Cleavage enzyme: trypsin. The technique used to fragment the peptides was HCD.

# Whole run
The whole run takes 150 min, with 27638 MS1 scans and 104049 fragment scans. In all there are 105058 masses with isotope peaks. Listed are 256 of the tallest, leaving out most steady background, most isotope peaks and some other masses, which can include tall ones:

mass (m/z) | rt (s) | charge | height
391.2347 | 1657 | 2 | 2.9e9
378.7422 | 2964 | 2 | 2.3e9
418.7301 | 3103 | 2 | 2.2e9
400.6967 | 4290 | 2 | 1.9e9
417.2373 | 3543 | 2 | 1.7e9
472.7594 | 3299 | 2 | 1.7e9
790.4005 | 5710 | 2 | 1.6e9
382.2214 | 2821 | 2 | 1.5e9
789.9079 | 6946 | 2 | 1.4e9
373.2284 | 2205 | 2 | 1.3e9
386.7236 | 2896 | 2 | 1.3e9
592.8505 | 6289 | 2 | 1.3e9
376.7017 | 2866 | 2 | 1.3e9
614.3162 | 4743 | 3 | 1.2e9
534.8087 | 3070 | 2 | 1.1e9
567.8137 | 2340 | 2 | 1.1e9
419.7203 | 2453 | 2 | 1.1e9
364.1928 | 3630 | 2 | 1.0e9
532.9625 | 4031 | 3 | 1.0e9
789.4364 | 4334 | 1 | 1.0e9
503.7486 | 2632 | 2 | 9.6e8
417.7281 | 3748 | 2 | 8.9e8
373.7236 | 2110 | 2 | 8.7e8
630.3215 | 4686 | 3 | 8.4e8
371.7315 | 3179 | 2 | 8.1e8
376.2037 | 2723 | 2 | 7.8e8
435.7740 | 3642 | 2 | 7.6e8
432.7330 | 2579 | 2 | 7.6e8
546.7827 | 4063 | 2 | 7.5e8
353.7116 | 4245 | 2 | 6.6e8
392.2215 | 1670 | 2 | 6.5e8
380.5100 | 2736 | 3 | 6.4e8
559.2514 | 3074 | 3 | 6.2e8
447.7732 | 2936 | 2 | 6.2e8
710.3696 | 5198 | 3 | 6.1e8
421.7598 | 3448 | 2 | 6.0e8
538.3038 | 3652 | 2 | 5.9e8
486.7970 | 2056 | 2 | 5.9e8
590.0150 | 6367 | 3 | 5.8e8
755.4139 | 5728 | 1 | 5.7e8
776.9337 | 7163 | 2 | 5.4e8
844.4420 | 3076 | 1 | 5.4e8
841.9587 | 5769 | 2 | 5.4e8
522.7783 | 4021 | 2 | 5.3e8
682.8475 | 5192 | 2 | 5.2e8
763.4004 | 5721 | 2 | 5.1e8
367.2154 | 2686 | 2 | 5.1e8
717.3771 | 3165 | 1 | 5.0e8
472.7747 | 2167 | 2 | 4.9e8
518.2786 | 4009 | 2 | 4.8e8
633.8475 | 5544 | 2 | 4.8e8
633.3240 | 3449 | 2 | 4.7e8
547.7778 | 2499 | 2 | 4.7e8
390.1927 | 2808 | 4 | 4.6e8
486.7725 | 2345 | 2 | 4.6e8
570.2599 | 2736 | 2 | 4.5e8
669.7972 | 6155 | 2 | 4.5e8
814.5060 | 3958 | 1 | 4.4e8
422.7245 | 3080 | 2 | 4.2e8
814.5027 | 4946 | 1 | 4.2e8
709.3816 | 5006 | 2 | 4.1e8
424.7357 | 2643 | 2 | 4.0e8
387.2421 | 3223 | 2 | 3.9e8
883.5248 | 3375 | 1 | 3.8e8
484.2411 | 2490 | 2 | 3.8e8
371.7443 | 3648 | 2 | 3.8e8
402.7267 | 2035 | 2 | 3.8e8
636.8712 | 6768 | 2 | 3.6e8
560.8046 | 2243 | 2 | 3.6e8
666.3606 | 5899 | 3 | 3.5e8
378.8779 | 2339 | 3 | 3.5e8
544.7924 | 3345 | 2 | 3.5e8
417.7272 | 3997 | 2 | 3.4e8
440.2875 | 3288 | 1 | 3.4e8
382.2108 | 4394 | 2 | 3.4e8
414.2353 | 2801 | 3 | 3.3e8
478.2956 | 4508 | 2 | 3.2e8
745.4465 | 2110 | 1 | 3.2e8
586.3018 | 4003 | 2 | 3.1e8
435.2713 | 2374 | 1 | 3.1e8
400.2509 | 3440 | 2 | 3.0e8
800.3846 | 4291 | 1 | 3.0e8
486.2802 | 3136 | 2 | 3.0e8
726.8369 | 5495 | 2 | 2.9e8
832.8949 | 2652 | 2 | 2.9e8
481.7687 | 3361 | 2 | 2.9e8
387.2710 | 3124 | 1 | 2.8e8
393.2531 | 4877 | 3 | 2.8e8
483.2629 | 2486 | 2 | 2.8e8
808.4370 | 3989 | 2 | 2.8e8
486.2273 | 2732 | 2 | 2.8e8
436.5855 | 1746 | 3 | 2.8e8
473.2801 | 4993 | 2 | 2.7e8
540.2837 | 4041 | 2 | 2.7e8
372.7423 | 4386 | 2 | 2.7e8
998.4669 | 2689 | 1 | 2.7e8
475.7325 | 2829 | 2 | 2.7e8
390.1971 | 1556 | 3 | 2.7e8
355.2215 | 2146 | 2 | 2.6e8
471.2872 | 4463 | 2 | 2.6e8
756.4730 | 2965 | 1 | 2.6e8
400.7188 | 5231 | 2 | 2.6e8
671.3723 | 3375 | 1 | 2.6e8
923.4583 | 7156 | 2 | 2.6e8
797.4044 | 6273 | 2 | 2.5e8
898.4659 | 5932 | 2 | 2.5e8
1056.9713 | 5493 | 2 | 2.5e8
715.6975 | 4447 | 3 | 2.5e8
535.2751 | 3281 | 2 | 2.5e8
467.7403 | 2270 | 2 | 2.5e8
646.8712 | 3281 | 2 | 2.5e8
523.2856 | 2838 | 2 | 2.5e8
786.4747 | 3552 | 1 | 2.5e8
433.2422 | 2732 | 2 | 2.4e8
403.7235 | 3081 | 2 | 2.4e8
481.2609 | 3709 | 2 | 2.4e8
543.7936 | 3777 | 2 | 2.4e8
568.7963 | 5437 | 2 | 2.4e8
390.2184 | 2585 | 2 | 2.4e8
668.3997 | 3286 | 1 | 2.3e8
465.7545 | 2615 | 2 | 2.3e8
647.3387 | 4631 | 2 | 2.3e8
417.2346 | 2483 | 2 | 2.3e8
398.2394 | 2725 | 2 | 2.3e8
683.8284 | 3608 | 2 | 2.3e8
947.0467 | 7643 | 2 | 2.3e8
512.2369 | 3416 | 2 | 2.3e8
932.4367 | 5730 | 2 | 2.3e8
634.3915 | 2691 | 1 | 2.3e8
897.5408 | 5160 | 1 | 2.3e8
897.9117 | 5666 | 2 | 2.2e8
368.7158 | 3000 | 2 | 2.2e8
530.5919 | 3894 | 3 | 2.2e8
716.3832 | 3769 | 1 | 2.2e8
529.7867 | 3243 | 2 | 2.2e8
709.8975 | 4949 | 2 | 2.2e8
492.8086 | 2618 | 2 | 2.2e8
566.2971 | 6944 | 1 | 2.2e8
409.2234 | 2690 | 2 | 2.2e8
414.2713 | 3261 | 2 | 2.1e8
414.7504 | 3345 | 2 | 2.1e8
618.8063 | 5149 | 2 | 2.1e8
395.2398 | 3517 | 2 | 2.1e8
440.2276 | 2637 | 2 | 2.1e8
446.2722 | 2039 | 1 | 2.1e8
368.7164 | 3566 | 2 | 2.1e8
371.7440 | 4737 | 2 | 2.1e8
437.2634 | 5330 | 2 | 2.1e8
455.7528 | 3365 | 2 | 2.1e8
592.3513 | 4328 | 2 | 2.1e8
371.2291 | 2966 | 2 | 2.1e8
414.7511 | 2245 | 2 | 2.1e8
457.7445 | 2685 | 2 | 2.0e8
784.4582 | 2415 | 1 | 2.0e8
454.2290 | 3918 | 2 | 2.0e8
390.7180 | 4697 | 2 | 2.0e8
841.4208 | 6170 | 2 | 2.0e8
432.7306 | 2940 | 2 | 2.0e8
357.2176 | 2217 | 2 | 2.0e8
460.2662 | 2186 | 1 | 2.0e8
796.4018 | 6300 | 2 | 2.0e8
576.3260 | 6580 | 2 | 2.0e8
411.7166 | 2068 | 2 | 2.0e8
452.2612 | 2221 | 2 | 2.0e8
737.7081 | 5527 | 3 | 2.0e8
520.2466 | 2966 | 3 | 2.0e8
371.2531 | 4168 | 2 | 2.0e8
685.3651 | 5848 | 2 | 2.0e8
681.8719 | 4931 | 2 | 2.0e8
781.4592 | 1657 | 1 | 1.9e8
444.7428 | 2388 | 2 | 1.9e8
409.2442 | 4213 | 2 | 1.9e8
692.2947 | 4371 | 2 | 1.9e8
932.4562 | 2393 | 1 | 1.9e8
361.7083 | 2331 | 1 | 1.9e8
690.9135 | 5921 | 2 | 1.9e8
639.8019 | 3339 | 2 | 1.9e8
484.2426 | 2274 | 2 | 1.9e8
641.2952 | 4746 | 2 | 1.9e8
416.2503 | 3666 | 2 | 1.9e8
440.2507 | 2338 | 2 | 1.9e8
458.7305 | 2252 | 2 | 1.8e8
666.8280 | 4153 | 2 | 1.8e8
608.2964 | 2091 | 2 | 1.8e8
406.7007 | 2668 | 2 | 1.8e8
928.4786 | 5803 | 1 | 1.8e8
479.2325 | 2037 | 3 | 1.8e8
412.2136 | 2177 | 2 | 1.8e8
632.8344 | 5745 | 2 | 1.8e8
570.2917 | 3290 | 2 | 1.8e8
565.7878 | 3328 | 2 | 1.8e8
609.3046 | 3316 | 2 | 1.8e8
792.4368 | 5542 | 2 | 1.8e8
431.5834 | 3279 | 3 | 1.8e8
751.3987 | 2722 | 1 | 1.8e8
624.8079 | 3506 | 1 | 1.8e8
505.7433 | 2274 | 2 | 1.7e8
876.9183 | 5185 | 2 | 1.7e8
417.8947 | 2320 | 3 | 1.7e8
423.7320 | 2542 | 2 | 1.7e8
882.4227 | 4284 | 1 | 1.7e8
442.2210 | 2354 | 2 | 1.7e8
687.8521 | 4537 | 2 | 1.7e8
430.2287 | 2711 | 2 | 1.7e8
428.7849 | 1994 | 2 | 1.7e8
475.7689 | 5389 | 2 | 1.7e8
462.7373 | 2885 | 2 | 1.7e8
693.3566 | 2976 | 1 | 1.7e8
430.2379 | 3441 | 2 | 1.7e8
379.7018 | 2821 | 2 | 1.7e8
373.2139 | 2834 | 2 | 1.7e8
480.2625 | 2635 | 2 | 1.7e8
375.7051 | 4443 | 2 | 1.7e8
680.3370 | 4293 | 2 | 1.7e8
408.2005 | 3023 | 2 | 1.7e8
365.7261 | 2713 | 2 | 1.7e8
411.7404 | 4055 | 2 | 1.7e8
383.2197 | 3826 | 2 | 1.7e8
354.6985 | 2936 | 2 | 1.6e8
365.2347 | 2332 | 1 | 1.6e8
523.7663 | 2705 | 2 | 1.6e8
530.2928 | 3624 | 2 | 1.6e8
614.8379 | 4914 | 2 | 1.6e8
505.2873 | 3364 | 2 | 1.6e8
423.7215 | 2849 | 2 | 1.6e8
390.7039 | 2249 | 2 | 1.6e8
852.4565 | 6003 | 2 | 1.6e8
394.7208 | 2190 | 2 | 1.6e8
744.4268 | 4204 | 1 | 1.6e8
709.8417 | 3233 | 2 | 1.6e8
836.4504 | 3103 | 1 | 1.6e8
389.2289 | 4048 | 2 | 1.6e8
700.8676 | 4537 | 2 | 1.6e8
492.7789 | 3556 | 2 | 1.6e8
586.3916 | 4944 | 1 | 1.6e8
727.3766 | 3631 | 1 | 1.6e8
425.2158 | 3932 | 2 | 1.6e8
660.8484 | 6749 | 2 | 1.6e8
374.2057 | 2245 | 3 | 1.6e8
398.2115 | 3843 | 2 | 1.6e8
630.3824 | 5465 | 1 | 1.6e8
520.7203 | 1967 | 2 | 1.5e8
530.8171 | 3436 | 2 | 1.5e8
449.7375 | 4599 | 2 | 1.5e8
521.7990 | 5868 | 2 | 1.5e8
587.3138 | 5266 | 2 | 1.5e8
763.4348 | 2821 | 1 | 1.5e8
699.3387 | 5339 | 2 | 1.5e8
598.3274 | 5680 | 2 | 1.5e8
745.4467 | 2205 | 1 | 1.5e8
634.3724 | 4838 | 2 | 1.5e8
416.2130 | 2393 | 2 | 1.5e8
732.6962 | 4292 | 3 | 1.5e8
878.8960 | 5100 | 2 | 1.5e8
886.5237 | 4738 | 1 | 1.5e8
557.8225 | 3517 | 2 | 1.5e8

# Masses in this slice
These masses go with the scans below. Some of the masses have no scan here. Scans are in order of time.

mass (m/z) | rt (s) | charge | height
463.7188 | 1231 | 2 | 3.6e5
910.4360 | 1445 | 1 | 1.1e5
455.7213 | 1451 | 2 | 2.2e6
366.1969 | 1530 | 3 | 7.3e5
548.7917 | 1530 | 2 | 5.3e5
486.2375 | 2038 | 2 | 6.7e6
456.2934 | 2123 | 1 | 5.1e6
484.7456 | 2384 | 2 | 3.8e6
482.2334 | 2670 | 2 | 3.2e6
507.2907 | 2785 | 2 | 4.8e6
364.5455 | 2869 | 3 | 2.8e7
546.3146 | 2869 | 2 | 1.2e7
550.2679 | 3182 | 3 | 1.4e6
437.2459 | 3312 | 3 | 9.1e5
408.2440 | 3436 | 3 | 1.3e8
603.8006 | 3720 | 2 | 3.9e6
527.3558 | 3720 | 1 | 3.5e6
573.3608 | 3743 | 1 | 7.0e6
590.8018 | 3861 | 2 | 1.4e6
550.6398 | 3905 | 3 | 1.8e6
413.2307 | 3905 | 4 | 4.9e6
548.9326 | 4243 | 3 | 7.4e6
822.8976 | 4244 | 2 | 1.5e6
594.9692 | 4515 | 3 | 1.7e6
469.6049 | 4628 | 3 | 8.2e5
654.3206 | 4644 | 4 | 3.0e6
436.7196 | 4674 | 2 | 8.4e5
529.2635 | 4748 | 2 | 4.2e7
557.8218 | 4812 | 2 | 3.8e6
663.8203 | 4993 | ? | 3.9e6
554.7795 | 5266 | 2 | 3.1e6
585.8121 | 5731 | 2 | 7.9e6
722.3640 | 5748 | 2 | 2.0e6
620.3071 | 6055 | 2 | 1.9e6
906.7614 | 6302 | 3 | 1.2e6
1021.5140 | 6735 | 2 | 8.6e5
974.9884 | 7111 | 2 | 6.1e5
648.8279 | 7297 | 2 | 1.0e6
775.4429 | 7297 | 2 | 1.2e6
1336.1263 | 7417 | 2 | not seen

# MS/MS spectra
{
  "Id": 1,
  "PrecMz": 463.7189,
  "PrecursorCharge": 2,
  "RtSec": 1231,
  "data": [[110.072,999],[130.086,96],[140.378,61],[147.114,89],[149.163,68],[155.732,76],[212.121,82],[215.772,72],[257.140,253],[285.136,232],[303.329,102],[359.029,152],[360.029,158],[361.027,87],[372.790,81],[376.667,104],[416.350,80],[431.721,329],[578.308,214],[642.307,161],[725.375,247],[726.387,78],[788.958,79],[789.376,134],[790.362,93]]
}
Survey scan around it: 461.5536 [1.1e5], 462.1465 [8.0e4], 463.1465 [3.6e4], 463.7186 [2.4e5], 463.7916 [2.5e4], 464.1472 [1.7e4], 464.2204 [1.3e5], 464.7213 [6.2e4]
What each peak is:
y1+	147.11
y6+	642.31
y7+	789.38
b2+	285.14
y1-NH3+	130.09
y6-CH4SO+	578.31
y7-CH4SO+	725.38
a2+	257.14
prec-CH4SO++	431.72
imm(H)	110.07
Top hit: HFGM[Oxidation]GPHK (probable)

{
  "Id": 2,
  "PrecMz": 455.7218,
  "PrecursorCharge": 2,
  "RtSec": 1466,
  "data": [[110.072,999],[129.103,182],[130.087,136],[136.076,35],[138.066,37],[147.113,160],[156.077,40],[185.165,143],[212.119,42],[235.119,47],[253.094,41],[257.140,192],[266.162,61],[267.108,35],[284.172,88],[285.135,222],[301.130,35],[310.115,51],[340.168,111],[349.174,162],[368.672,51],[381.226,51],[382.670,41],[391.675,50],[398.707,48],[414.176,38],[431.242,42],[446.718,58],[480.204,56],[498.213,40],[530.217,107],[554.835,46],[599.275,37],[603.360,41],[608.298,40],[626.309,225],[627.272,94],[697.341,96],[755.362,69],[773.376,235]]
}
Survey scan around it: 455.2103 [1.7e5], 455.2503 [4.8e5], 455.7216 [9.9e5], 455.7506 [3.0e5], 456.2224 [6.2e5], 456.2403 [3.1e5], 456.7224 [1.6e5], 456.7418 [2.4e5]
Relative to scan 1, this peptide measures about 15.99 Da lighter. Recurring here: scan 1's b2+ and y1+. Shifted by that mass: scan 1's y6+ to 626.31, y7+ to 773.38.
What each peak is:
y1+	147.11
y2+	284.17
y3+	381.23
y6+	626.31
y7+	773.38
b2+	285.14
b5+	530.22
b6+	627.27
b7++	382.67
y1-H2O+	129.10
y1-NH3+	130.09
y2-H2O+	266.16
a2+	257.14
a6+	599.28
prec-H2O++	446.72
int PH	235.12
imm(H)	110.07
Top hit: HFGMGPHK (secure)

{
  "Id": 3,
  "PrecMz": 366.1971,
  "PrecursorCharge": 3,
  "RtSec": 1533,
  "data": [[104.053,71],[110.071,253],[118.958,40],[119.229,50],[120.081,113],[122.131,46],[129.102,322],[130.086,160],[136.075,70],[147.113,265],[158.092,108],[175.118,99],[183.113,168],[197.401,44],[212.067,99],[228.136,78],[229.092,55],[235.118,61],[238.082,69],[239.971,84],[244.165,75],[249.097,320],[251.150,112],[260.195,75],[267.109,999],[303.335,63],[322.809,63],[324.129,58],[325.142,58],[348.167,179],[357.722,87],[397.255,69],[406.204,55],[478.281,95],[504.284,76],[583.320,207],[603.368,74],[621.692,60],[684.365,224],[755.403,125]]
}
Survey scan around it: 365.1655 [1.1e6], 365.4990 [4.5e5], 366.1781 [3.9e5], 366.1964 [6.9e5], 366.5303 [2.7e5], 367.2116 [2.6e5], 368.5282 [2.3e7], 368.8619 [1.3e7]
What each peak is:
y1+	147.11
y2+	260.20
y3+	397.26
y5+	583.32
y6+	684.37
y7+	755.40
b2+	228.14
y1-H2O+	129.10
y1-NH3+	130.09
int GEH	324.13
imm(H)	110.07
Top hit: LNNATGEHLK (secure)

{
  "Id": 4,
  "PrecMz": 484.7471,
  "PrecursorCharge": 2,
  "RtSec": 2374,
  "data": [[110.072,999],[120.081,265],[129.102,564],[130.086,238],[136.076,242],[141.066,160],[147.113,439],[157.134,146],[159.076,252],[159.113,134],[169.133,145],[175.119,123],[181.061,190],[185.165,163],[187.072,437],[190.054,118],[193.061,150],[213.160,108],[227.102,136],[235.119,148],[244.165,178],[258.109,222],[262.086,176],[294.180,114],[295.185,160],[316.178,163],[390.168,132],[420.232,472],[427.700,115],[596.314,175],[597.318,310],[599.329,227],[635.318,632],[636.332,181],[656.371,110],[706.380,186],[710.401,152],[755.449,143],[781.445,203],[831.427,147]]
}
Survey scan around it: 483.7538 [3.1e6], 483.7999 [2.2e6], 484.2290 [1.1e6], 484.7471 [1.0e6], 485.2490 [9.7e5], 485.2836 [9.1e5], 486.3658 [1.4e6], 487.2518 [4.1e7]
What each peak is:
y1+	147.11
y7+	831.43
b2+	235.12
y1-H2O+	129.10
y1-NH3+	130.09
b3-H2O+	316.18
int PVP	294.18
imm(H)	110.07
imm(F)	120.08
Top hit: HPVPEFDK (probable)

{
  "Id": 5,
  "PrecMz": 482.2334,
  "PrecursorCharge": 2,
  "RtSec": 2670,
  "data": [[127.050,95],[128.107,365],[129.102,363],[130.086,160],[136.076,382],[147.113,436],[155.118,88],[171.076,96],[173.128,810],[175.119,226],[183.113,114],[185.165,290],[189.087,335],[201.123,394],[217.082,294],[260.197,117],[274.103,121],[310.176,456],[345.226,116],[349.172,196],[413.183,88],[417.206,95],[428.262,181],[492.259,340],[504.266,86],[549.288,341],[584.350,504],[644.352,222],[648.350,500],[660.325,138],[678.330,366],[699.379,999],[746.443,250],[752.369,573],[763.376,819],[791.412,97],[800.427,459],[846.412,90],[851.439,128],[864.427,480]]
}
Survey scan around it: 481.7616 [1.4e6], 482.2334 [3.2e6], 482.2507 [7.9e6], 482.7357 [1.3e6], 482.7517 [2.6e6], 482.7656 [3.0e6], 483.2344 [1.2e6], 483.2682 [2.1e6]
What each peak is:
y1+	147.11
y3+	349.17
y5+	549.29
y6+	678.33
y7+	791.41
y1-H2O+	129.10
y1-NH3+	130.09
y6-H2O+	660.33
Top hit: GDIESISDK (probable)

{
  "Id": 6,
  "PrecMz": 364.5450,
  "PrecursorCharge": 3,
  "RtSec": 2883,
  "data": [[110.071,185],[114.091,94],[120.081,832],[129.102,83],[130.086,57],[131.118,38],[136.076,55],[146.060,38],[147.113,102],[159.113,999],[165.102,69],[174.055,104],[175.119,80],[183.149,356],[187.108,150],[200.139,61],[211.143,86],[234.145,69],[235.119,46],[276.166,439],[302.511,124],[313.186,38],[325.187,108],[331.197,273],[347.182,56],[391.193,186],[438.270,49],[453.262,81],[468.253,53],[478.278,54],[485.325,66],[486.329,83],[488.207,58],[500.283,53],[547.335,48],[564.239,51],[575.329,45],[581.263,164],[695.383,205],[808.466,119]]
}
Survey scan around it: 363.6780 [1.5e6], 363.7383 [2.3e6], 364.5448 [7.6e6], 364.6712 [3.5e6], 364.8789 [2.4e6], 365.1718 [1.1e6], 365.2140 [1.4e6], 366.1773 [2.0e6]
What each peak is:
y1+	147.11
y2+	234.15
y3+	331.20
y4+	468.25
y6+	695.38
y7+	808.47
y8++	453.26
y8+++	302.51
b2+	187.11
y1-H2O+	129.10
y1-NH3+	130.09
y3-H2O+	313.19
a2+	159.11
int PIN	325.19
int PINL	438.27
int INLH	478.28
int PINLH	575.33
imm(H)	110.07
Top hit: SVPINLHPSK (probable) or SVPINIHPSK (outside chance)
These differ only by I and L, which have the same mass.

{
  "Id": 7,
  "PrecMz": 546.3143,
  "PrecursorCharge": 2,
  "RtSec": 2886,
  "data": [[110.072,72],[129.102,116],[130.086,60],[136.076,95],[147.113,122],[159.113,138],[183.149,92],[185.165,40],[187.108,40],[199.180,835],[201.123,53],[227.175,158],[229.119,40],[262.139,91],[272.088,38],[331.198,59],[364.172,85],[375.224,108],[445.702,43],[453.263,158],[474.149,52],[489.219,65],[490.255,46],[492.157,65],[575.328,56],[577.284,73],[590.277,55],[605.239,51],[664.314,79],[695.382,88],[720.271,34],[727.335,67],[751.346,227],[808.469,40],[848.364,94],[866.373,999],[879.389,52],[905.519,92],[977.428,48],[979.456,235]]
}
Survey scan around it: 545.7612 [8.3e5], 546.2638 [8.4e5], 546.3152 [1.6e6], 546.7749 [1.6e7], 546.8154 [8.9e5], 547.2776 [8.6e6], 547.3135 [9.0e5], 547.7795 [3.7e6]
Same neutral mass as scan 6, at another charge and at about the same time. Recurring here: scan 6's b2+, y1+, y3+, y6+, y7+ and y8++.
What each peak is:
y1+	147.11
y3+	331.20
y6+	695.38
y7+	808.47
y8+	905.52
y8++	453.26
b2+	187.11
y1-H2O+	129.10
y1-NH3+	130.09
a2+	159.11
imm(H)	110.07
Top hit: SVPINLHPSK (probable) or SVPINIHPSK (outside chance)
These differ only by I and L, which have the same mass.

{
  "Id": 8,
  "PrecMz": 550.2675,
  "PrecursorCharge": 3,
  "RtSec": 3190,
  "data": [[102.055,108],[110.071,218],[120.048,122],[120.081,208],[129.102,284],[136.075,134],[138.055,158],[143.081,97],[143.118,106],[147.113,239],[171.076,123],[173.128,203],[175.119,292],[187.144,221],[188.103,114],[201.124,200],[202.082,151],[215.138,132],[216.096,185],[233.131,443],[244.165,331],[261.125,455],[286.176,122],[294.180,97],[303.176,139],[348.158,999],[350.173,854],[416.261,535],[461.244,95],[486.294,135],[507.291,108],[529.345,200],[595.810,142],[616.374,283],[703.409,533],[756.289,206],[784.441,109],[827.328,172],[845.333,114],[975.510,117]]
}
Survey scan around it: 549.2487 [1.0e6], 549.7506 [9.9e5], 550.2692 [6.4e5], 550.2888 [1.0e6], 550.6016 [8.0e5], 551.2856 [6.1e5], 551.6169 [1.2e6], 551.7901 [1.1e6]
What each peak is:
y1+	175.12
y2+	303.18
y3+	416.26
y4+	529.35
y5+	616.37
y6+	703.41
b7+	845.33
b6-H2O+	756.29
b7-H2O+	827.33
a1+	102.06
imm(H)	110.07
imm(Y)	136.08
Top hit: EETHYNATSSIIQR (secure)

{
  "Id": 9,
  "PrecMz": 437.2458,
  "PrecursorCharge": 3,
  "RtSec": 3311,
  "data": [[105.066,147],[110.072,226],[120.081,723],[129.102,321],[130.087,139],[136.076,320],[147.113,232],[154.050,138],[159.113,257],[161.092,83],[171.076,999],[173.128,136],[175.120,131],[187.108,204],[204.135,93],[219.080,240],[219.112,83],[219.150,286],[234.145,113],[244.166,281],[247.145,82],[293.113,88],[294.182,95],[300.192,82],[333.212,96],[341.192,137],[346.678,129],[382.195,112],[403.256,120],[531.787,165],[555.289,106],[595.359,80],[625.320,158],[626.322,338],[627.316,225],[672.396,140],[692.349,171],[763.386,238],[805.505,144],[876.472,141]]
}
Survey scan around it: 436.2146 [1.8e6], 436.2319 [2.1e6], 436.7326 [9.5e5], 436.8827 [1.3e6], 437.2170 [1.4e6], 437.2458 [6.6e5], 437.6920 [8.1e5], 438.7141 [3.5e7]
What each peak is:
y1+	175.12
y5+	595.36
y7+	805.51
y7++	403.26
b2-H2O+	171.08
a2+	161.09
imm(H)	110.07
Top hit: TSNTTPLHVLAR (probable)

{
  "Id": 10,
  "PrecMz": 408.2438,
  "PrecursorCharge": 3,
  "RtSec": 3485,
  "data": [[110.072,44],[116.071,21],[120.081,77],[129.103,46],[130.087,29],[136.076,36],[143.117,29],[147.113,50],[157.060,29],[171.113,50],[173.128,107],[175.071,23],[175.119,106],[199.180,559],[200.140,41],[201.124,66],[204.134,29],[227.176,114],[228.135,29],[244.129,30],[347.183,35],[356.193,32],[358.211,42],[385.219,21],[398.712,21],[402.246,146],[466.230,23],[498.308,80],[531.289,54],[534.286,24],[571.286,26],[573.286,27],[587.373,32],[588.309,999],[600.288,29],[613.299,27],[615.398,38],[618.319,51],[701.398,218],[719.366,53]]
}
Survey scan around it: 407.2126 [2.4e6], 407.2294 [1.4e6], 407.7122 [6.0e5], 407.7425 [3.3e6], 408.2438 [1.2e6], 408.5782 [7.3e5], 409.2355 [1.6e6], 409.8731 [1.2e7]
What each peak is: none made
Top hit: unknown

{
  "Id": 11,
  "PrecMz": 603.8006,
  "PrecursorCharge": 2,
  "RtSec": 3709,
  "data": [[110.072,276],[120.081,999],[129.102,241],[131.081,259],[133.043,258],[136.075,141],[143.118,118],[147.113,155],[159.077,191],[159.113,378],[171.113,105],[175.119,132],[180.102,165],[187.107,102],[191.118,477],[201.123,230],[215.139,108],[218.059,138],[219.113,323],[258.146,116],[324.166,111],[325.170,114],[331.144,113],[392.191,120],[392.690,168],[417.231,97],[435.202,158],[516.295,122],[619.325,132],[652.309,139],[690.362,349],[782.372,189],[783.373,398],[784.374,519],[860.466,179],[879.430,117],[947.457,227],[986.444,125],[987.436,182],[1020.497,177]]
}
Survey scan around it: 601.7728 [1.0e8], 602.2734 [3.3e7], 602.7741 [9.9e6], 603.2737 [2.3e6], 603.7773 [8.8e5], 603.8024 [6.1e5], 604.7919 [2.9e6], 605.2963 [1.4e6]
What each peak is:
y1+	147.11
y3+	435.20
y5+	619.33
y6+	690.36
y8+	860.47
y9+	1020.50
b2+	187.11
y1-H2O+	129.10
y2-NH3+	258.15
a2+	159.11
int C[Carbamidomethyl]GI	331.14
imm(C(cam))	133.04
Top hit: SVC[Carbamidomethyl]GIAAIC[Carbamidomethyl]QK (secure)

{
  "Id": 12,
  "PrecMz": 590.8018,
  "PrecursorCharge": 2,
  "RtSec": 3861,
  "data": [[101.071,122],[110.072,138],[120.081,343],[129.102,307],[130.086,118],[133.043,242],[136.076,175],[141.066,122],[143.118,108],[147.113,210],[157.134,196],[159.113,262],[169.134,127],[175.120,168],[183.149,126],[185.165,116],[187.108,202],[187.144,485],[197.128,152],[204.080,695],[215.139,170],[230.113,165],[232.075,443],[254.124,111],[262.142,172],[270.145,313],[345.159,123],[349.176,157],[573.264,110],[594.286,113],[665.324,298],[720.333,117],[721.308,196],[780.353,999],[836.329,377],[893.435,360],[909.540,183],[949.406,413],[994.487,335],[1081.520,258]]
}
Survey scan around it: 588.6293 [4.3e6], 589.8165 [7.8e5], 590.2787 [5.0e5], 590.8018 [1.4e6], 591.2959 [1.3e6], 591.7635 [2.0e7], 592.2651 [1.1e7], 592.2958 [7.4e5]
What each peak is:
y1+	147.11
y2+	262.14
y5+	594.29
y6+	665.32
y7+	780.35
y8+	893.44
y9+	994.49
y10+	1081.52
b2+	187.11
y1-H2O+	129.10
y1-NH3+	130.09
b3-H2O+	270.15
a2+	159.11
int TI-CO	187.14
int TI-H2O	197.13
int TI	215.14
imm(F)	120.08
Top hit: VSTIDANFADK (probable)

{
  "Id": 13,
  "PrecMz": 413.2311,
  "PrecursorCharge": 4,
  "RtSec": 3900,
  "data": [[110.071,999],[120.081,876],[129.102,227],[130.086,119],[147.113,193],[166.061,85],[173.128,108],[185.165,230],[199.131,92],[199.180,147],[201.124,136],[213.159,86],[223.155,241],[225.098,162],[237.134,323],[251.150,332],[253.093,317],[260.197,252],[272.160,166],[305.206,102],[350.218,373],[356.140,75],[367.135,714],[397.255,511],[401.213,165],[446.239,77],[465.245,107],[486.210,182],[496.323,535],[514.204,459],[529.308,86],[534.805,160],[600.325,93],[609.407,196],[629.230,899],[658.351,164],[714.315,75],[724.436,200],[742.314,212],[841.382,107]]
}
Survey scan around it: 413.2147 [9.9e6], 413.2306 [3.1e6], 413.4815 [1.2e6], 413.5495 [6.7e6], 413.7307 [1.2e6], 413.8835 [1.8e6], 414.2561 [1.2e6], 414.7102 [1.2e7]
What each peak is:
y3+	401.21
y4+	529.31
y5+	658.35
y9++	534.81
y10++	600.33
y11+++	446.24
a2+	199.18
imm(H)	110.07
Top hit: LISHMPSLIEKPER (probable)

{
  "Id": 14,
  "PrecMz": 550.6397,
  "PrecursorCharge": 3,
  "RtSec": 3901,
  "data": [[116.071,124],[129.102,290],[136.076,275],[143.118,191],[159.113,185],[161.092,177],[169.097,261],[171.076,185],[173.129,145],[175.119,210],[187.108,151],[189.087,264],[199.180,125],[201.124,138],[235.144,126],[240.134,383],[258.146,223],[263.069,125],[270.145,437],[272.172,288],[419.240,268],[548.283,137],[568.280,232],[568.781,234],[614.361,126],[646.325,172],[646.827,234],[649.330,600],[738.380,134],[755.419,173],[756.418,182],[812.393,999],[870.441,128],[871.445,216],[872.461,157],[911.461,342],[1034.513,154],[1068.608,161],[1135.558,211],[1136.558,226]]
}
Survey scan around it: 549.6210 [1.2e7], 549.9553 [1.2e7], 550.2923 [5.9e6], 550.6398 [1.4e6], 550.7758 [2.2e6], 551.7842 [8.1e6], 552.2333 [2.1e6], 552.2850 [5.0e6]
What each peak is:
y1+	175.12
y9+	1068.61
a2+	199.18
Top hit: LISHMPSLIEKPER (uncertain)

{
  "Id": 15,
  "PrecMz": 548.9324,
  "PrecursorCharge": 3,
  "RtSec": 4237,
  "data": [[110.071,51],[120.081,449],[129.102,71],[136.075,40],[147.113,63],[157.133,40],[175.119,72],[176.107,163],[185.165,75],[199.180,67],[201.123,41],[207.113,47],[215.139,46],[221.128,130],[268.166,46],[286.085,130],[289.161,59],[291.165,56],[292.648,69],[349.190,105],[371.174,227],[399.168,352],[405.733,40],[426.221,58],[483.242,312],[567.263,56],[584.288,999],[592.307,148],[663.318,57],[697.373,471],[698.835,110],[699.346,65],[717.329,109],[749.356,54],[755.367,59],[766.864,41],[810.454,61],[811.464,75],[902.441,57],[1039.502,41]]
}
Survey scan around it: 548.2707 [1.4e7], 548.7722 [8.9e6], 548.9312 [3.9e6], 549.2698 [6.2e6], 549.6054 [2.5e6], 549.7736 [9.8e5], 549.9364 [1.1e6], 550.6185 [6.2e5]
What each peak is:
y1+	147.11
y3+	291.17
y6+	592.31
y7+	755.37
y8+	902.44
y9+	1039.50
y12++	663.32
y13++	698.84
y14++	749.36
y1-H2O+	129.10
b10-NH3++	567.26
a2+	221.13
imm(H)	110.07
imm(F)	120.08
imm(Y)	136.08
Top hit: FTAGQTHFYPGFSGK (secure)

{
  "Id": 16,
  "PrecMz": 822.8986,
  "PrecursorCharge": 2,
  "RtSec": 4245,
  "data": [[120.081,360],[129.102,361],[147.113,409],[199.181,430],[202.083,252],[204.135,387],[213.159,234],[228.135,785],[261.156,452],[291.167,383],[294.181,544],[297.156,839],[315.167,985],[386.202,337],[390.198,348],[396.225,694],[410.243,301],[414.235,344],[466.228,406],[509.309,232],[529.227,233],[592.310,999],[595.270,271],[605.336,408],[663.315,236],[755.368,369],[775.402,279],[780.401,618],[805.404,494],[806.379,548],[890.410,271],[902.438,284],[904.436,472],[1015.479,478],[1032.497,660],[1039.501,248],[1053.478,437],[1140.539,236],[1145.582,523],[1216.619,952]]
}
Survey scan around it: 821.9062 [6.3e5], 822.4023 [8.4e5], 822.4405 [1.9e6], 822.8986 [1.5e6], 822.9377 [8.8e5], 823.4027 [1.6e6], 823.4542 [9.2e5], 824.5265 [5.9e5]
Same neutral mass as scan 15, in a different charge state and at about the same time. Recurring here: scan 15's y1+, y3+, y6+, y7+, y8+, y9+ and y12++.
What each peak is:
y1+	147.11
y2+	204.14
y3+	291.17
y6+	592.31
y7+	755.37
y8+	902.44
y9+	1039.50
y10+	1140.54
y12++	663.32
b8+	890.41
b9+	1053.48
y1-H2O+	129.10
b11-H2O++	595.27
imm(F)	120.08
Top hit: FTAGQTHFYPGFSGK (secure)
Likely co-fragmented peptide: INSIAIQENGTIEGGK (2+), giving b2+ 228.14, y3+ 261.16, b3+ 315.17, y4+ 390.20, y9+ 904.44, y10+ 1032.50, y11+ 1145.58, y12+ 1216.62

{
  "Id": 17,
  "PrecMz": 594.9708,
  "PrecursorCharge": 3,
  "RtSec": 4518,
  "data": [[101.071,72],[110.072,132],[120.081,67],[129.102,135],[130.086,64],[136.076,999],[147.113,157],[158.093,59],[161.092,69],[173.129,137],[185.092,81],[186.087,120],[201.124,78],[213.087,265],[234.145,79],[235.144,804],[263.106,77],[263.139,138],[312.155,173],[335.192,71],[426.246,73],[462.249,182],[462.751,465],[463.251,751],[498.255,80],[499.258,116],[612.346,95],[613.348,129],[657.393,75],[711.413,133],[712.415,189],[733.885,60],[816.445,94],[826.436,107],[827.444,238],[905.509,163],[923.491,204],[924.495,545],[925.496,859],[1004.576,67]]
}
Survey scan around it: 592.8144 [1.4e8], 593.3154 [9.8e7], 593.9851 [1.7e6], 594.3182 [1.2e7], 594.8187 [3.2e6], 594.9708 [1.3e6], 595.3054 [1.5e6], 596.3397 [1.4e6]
What each peak is:
y1+	147.11
y14++	733.89
y1-H2O+	129.10
y1-NH3+	130.09
y2-NH3+	201.12
a2+	161.09
imm(Q)	101.07
imm(H)	110.07
Top hit: TSQNGAEIAHSLENIAK (uncertain)

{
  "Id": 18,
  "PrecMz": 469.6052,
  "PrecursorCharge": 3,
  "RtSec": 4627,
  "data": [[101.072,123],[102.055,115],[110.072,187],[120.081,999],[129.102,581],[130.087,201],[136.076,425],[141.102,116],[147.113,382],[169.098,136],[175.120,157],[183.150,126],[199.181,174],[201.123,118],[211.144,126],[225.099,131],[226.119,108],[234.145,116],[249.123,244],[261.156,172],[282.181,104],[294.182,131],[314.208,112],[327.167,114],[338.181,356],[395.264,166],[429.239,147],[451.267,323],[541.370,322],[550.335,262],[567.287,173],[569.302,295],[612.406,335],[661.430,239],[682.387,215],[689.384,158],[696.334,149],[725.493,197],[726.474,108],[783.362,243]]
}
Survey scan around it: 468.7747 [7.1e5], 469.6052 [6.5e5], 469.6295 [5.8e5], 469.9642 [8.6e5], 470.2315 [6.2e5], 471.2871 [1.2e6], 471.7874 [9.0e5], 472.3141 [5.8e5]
What each peak is:
y1+	147.11
y2+	261.16
y6+	689.38
y8++	429.24
b2+	225.10
b3+	338.18
b4+	451.27
b5+	550.34
y1-H2O+	129.10
y1-NH3+	130.09
imm(H)	110.07
Top hit: SHLLVPASDLINK (secure)

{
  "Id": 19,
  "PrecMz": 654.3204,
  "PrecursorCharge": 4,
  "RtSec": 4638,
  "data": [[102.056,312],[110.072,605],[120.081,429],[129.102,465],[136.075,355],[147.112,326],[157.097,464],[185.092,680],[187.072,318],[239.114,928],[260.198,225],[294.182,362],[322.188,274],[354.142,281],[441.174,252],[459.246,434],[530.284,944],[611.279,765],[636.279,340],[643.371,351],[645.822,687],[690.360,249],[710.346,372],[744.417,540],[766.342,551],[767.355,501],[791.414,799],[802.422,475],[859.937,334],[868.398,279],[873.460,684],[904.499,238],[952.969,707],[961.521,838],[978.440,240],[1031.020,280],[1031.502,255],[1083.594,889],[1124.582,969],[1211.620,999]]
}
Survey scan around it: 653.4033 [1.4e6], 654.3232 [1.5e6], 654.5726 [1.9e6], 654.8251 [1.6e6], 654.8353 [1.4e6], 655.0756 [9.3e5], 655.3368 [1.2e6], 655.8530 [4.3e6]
What each peak is:
y2+	322.19
y3+	459.25
y4+	530.28
y5+	643.37
y6+	744.42
y7+	873.46
y9+	1083.59
y14++	802.42
y15++	859.94
y17++	952.97
y19++	1031.02
b2+	239.11
b3+	354.14
b4+	441.17
b6+	611.28
b7+	710.35
b15++	766.34
int GV-CO	129.10
int GV	157.10
int GE	187.07
imm(E)	102.06
imm(H)	110.07
imm(F)	120.08
Top hit: THDSIGVGEDGPTHQPIETLAHFR (secure)

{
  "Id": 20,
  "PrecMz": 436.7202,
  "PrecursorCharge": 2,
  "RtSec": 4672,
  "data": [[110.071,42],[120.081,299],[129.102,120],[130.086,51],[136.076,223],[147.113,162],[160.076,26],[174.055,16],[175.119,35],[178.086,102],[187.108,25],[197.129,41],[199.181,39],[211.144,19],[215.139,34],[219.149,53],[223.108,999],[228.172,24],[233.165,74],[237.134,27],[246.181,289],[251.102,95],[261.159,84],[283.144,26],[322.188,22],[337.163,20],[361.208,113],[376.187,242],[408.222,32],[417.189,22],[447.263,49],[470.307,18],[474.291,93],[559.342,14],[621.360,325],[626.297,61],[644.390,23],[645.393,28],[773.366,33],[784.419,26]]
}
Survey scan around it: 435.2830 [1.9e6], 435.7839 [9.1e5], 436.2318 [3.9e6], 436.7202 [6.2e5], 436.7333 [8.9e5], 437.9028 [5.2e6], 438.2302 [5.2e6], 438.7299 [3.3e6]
What each peak is:
y1+	147.11
y3+	261.16
y4+	408.22
y6+	626.30
y7+	773.37
y1-H2O+	129.10
y1-NH3+	130.09
y2-NH3+	187.11
a2+	219.15
imm(F)	120.08
Top hit: VFSMFGGK (probable)

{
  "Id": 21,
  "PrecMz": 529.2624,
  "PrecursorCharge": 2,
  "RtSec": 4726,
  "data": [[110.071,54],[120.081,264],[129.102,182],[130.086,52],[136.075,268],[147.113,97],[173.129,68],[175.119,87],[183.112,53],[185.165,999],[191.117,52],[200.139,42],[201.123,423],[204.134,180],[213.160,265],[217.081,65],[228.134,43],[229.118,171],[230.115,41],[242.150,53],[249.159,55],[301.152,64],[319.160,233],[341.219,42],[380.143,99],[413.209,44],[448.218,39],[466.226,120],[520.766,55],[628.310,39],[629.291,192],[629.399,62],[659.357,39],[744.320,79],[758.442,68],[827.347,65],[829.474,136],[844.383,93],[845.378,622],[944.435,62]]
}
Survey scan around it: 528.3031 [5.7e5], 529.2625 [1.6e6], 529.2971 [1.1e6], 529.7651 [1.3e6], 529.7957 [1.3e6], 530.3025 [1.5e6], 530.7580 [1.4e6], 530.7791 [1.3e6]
What each peak is: none made
Top hit: unknown

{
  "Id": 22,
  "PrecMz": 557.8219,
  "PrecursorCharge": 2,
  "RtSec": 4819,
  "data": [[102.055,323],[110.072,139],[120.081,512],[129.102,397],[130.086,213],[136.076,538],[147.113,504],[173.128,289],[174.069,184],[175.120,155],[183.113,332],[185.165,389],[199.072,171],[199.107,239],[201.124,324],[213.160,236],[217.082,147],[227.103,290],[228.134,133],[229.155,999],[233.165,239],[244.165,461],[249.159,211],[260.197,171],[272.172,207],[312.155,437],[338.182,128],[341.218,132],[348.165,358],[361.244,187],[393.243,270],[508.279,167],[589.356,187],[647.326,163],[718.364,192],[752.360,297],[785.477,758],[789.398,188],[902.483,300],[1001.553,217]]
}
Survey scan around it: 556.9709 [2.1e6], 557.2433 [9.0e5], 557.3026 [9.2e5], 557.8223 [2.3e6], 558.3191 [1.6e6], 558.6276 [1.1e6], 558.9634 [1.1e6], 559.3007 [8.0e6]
What each peak is:
y1+	147.11
y2+	260.20
y3+	361.24
y5+	589.36
y7+	785.48
y7++	393.24
y9+	1001.55
b2+	201.12
y1-H2O+	129.10
y1-NH3+	130.09
b2-H2O+	183.11
b3-H2O+	312.16
b5-H2O+	508.28
a2+	173.13
imm(E)	102.06
Top hit: LSEPVDITIK (secure)

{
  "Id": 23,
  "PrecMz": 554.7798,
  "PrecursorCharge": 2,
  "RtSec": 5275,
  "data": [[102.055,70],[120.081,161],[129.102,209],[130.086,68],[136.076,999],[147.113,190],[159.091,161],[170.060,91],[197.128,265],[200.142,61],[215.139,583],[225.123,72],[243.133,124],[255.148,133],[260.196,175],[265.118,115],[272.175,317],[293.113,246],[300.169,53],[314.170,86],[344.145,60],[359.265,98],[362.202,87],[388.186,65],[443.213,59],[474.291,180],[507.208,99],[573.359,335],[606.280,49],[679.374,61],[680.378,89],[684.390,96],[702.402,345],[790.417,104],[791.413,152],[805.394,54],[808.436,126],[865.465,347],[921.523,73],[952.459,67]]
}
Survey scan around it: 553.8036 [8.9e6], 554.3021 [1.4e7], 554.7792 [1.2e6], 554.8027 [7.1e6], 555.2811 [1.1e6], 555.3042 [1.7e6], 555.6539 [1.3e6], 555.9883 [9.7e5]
What each peak is:
y1+	147.11
y7+	805.39
y8+	952.46
y1-NH3+	130.09
a2+	129.10
imm(E)	102.06
imm(F)	120.08
Top hit: GVFDEVSLDK (probable)

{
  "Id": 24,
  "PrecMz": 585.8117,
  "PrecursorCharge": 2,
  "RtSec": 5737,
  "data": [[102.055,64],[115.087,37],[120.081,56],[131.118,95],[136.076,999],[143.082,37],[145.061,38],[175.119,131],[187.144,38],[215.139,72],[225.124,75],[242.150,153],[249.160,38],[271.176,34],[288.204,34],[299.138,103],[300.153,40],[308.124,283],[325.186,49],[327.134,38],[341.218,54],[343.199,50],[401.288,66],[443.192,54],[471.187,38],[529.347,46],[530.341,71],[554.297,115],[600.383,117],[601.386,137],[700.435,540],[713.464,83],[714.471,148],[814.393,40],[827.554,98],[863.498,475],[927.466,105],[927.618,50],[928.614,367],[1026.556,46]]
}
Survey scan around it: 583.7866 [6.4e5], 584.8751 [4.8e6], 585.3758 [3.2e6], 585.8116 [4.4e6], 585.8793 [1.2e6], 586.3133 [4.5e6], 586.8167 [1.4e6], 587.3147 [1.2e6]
What each peak is:
y1+	175.12
y2+	288.20
y3+	401.29
y6+	700.44
y7+	863.50
y8+	1026.56
b2+	145.06
b3+	308.12
b4+	471.19
y2-NH3+	271.18
a4+	443.19
int YY-CO	299.14
int LGE	300.15
int YY	327.13
imm(E)	102.06
imm(Y)	136.08
Top hit: SGYYLGEILR (uncertain) or SGYYLGELLR (uncertain)
These differ only by I and L, which have the same mass.

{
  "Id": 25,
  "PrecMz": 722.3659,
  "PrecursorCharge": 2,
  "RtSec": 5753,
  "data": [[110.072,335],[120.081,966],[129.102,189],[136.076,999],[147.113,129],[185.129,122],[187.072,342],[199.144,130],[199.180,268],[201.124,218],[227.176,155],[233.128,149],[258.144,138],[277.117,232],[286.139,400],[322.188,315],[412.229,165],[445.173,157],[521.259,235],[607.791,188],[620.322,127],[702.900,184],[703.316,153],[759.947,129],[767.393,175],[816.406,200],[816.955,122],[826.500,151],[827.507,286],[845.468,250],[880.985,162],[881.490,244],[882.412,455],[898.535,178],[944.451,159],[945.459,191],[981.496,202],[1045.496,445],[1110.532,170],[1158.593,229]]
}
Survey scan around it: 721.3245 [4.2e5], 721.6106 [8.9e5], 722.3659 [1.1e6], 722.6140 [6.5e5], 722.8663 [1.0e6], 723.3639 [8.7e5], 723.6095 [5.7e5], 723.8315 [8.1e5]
What each peak is:
y2+	322.19
y5+	703.32
y6+	816.41
y7+	944.45
y8+	1045.50
y9+	1158.59
b2+	187.07
b3+	286.14
y10-H2O++	620.32
a3+	258.14
imm(H)	110.07
imm(F)	120.08
Top hit: DAVLTQIEHDFR (secure)

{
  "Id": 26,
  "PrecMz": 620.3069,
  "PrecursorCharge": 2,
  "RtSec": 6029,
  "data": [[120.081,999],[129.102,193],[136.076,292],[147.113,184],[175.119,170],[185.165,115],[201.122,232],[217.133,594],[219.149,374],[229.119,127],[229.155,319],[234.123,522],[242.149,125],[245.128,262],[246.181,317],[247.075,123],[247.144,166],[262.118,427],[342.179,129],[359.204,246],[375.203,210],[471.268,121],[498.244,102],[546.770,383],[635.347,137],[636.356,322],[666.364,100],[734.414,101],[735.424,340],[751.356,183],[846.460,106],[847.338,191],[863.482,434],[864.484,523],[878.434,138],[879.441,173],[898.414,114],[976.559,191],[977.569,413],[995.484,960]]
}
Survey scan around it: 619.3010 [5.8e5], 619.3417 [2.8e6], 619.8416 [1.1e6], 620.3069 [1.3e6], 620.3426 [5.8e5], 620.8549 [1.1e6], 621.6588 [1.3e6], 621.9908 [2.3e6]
What each peak is:
y1+	147.11
y2+	246.18
y6+	751.36
y7+	898.41
y8+	995.48
y8++	498.24
y9++	546.77
b2+	245.13
b3+	342.18
y1-H2O+	129.10
y2-NH3+	229.16
a2+	217.13
int FN-CO	234.12
int FN	262.12
imm(F)	120.08
Top hit: FPPFFNEDVK (secure)

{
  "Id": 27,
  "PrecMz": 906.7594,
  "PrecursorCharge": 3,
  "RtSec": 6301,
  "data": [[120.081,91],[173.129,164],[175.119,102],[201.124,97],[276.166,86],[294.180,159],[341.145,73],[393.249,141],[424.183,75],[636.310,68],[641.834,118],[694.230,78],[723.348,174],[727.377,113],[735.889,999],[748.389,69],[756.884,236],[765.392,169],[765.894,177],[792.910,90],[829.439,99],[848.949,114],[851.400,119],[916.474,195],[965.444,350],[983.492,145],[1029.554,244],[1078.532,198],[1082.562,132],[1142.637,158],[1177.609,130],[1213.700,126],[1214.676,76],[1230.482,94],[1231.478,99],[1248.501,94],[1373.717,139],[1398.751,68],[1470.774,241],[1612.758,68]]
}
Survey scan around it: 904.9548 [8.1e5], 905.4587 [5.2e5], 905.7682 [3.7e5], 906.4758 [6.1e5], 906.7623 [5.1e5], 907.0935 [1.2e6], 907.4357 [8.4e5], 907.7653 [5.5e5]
What each peak is:
y1+	175.12
y5+	636.31
y6+	723.35
y7+	851.40
y8+	965.44
y9+	1078.53
y10+	1177.61
y12+	1373.72
y13+	1470.77
y13++	735.89
b6+	694.23
b11+	1248.50
y13-NH3++	727.38
b11-H2O+	1230.48
b11-NH3+	1231.48
int SL-CO	173.13
int SL	201.12
int PPV	294.18
int PNE	341.15
int PPVV	393.25
imm(F)	120.08
Top hit: FSDNDDPNETLPPVVLNQSTC[Carbamidomethyl]SLR (probable)

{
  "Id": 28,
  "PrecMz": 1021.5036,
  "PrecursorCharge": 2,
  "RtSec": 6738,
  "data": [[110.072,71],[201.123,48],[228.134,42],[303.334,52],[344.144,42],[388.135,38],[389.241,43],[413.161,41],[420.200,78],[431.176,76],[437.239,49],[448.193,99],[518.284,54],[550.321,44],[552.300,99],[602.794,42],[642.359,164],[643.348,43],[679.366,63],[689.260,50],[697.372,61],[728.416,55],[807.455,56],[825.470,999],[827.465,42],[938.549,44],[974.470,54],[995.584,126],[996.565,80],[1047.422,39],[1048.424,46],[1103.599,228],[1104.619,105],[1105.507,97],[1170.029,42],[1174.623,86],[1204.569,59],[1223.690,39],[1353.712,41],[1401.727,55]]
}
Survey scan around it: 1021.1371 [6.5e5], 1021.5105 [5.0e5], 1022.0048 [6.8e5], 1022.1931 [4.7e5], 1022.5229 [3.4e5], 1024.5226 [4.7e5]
What each peak is:
y3+	389.24
y4+	518.28
y6+	728.42
y7+	825.47
y8+	938.55
y9+	995.58
b4+	431.18
b6+	689.26
b9+	1047.42
y7-H2O+	807.46
b4-H2O+	413.16
int NL	228.13
int EEE	388.14
int PPIE	437.24
int PPIEL	550.32
int PPIELE	679.37
b9+ isotope	1048.42
Top hit: TAEEEEMNLGIPPIELEK (probable)

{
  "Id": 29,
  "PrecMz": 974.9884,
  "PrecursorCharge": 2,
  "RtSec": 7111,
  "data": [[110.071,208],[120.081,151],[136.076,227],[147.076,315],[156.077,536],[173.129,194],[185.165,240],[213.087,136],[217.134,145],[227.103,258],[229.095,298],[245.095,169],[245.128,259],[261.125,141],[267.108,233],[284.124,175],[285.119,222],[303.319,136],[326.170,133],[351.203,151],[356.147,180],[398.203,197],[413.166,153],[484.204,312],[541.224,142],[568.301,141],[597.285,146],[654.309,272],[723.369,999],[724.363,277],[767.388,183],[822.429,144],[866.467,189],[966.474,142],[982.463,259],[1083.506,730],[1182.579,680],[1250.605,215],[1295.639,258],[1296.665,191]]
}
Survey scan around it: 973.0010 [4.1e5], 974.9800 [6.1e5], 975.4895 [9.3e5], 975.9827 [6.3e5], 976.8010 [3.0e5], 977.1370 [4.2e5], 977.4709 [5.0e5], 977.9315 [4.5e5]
What each peak is:
y1+	156.08
y2+	285.12
y3+	398.20
y6+	723.37
y7+	822.43
y8+	982.46
y9+	1083.51
y10+	1182.58
b6+	654.31
b7+	767.39
b8+	866.47
y2-H2O+	267.11
prec-NH3++	966.47
int PD	213.09
int PE	227.10
int GPE	284.12
int PDI	326.17
int PEE	356.15
int GPEE	413.17
int PEEQ	484.20
int PDILE	568.30
int PEEQI	597.29
imm(H)	110.07
Top hit: LGPEEQIVTC[Carbamidomethyl]VPDILEH (secure)

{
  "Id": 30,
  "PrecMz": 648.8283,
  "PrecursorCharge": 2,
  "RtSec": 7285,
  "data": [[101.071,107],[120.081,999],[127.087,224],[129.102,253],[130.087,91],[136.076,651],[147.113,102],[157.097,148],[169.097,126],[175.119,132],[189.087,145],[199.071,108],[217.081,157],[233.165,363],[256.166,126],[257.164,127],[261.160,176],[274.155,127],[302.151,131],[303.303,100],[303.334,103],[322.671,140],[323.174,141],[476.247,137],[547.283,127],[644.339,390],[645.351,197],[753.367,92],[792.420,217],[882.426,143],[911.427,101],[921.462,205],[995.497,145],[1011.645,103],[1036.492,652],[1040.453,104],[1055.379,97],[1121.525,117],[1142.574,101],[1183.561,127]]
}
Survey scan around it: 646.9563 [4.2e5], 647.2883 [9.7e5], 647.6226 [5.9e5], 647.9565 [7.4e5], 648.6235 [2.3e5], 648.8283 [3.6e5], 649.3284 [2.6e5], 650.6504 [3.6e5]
What each peak is:
y1+	175.12
y5+	645.35
y6+	792.42
y7+	921.46
y8+	1036.49
y9+	1183.56
b2+	261.16
a2+	233.17
imm(F)	120.08
Top hit: LFDEFLDLER (secure)

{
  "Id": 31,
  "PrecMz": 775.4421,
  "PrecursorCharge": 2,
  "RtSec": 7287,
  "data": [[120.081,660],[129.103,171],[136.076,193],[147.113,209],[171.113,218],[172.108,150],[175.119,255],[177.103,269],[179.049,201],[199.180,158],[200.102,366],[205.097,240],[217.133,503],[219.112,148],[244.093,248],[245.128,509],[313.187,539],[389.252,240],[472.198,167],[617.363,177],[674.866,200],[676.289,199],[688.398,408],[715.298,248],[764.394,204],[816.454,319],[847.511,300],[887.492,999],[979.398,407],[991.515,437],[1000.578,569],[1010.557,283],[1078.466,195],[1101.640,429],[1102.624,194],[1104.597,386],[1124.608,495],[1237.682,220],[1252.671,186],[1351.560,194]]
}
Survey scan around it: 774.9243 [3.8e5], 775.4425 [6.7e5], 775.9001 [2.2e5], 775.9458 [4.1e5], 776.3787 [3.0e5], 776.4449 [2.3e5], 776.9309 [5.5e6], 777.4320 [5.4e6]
What each peak is:
y1+	147.11
y8+	847.51
y9+	1010.56
y10+	1124.61
y11+	1237.68
b2+	200.10
b3+	313.19
y1-H2O+	129.10
a2+	172.11
imm(F)	120.08
imm(Y)	136.08
Top hit: QALINYGLQFLAAK (probable)

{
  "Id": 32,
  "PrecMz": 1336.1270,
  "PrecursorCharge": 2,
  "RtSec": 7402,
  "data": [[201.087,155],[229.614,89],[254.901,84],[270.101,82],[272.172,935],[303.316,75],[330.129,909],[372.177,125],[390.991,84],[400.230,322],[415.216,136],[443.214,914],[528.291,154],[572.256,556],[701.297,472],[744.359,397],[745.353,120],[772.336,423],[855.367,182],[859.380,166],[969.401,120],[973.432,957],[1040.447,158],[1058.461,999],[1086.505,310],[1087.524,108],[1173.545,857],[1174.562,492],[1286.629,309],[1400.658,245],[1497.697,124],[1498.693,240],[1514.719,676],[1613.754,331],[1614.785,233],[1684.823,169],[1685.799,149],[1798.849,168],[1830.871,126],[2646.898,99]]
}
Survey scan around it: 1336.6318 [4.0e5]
What each peak is:
y2+	272.17
y3+	400.23
y4+	528.29
y6+	744.36
y7+	859.38
y8+	973.43
y9+	1086.51
y10+	1173.55
y11+	1286.63
y12+	1400.66
y13+	1514.72
y15+	1684.82
y16+	1798.85
b2+	201.09
b3+	330.13
b4+	443.21
b5+	572.26
b6+	701.30
b7+	772.34
b10+	1058.46
b14+	1498.69
y13-NH3+	1497.70
b8-H2O+	855.37
b10-H2O+	1040.45
a4+	415.22
int EIE	372.18
Top hit: [Acetyl]-SAEIEEATNAVNNLSINDSEQQPR (secure)

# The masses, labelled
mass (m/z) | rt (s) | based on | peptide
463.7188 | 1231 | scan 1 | HFGM[Oxidation]GPHK
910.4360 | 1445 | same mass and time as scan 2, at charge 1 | HFGMGPHK
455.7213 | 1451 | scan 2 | HFGMGPHK
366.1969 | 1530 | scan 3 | LNNATGEHLK
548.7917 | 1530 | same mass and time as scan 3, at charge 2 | LNNATGEHLK
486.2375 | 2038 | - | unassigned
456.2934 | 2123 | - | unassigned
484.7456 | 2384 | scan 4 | HPVPEFDK
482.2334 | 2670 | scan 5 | GDIESISDK
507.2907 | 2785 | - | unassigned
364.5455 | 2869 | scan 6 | SVPINLHPSK
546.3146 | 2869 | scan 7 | SVPINLHPSK
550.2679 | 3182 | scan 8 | EETHYNATSSIIQR
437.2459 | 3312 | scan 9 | TSNTTPLHVLAR
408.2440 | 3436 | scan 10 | unassigned
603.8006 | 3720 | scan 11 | SVC[Carbamidomethyl]GIAAIC[Carbamidomethyl]QK
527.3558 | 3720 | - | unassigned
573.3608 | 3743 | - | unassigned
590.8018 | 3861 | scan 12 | VSTIDANFADK
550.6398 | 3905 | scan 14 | LISHMPSLIEKPER (only a guess)
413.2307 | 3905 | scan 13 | LISHMPSLIEKPER
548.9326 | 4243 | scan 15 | FTAGQTHFYPGFSGK
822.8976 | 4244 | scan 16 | FTAGQTHFYPGFSGK
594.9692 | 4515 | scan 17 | TSQNGAEIAHSLENIAK (uncertain)
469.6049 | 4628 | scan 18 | SHLLVPASDLINK
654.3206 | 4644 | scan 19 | THDSIGVGEDGPTHQPIETLAHFR
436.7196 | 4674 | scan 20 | VFSMFGGK
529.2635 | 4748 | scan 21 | unassigned
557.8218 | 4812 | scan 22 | LSEPVDITIK
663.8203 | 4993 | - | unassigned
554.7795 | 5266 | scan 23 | GVFDEVSLDK
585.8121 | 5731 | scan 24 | SGYYLGEILR (I or L uncertain)
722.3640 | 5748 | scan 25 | DAVLTQIEHDFR
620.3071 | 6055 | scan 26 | FPPFFNEDVK
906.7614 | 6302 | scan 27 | FSDNDDPNETLPPVVLNQSTC[Carbamidomethyl]SLR
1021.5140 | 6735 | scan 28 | TAEEEEMNLGIPPIELEK
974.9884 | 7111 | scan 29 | LGPEEQIVTC[Carbamidomethyl]VPDILEH
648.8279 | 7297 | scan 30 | LFDEFLDLER
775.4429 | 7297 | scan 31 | QALINYGLQFLAAK
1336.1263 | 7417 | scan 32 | [Acetyl]-SAEIEEATNAVNNLSINDSEQQPR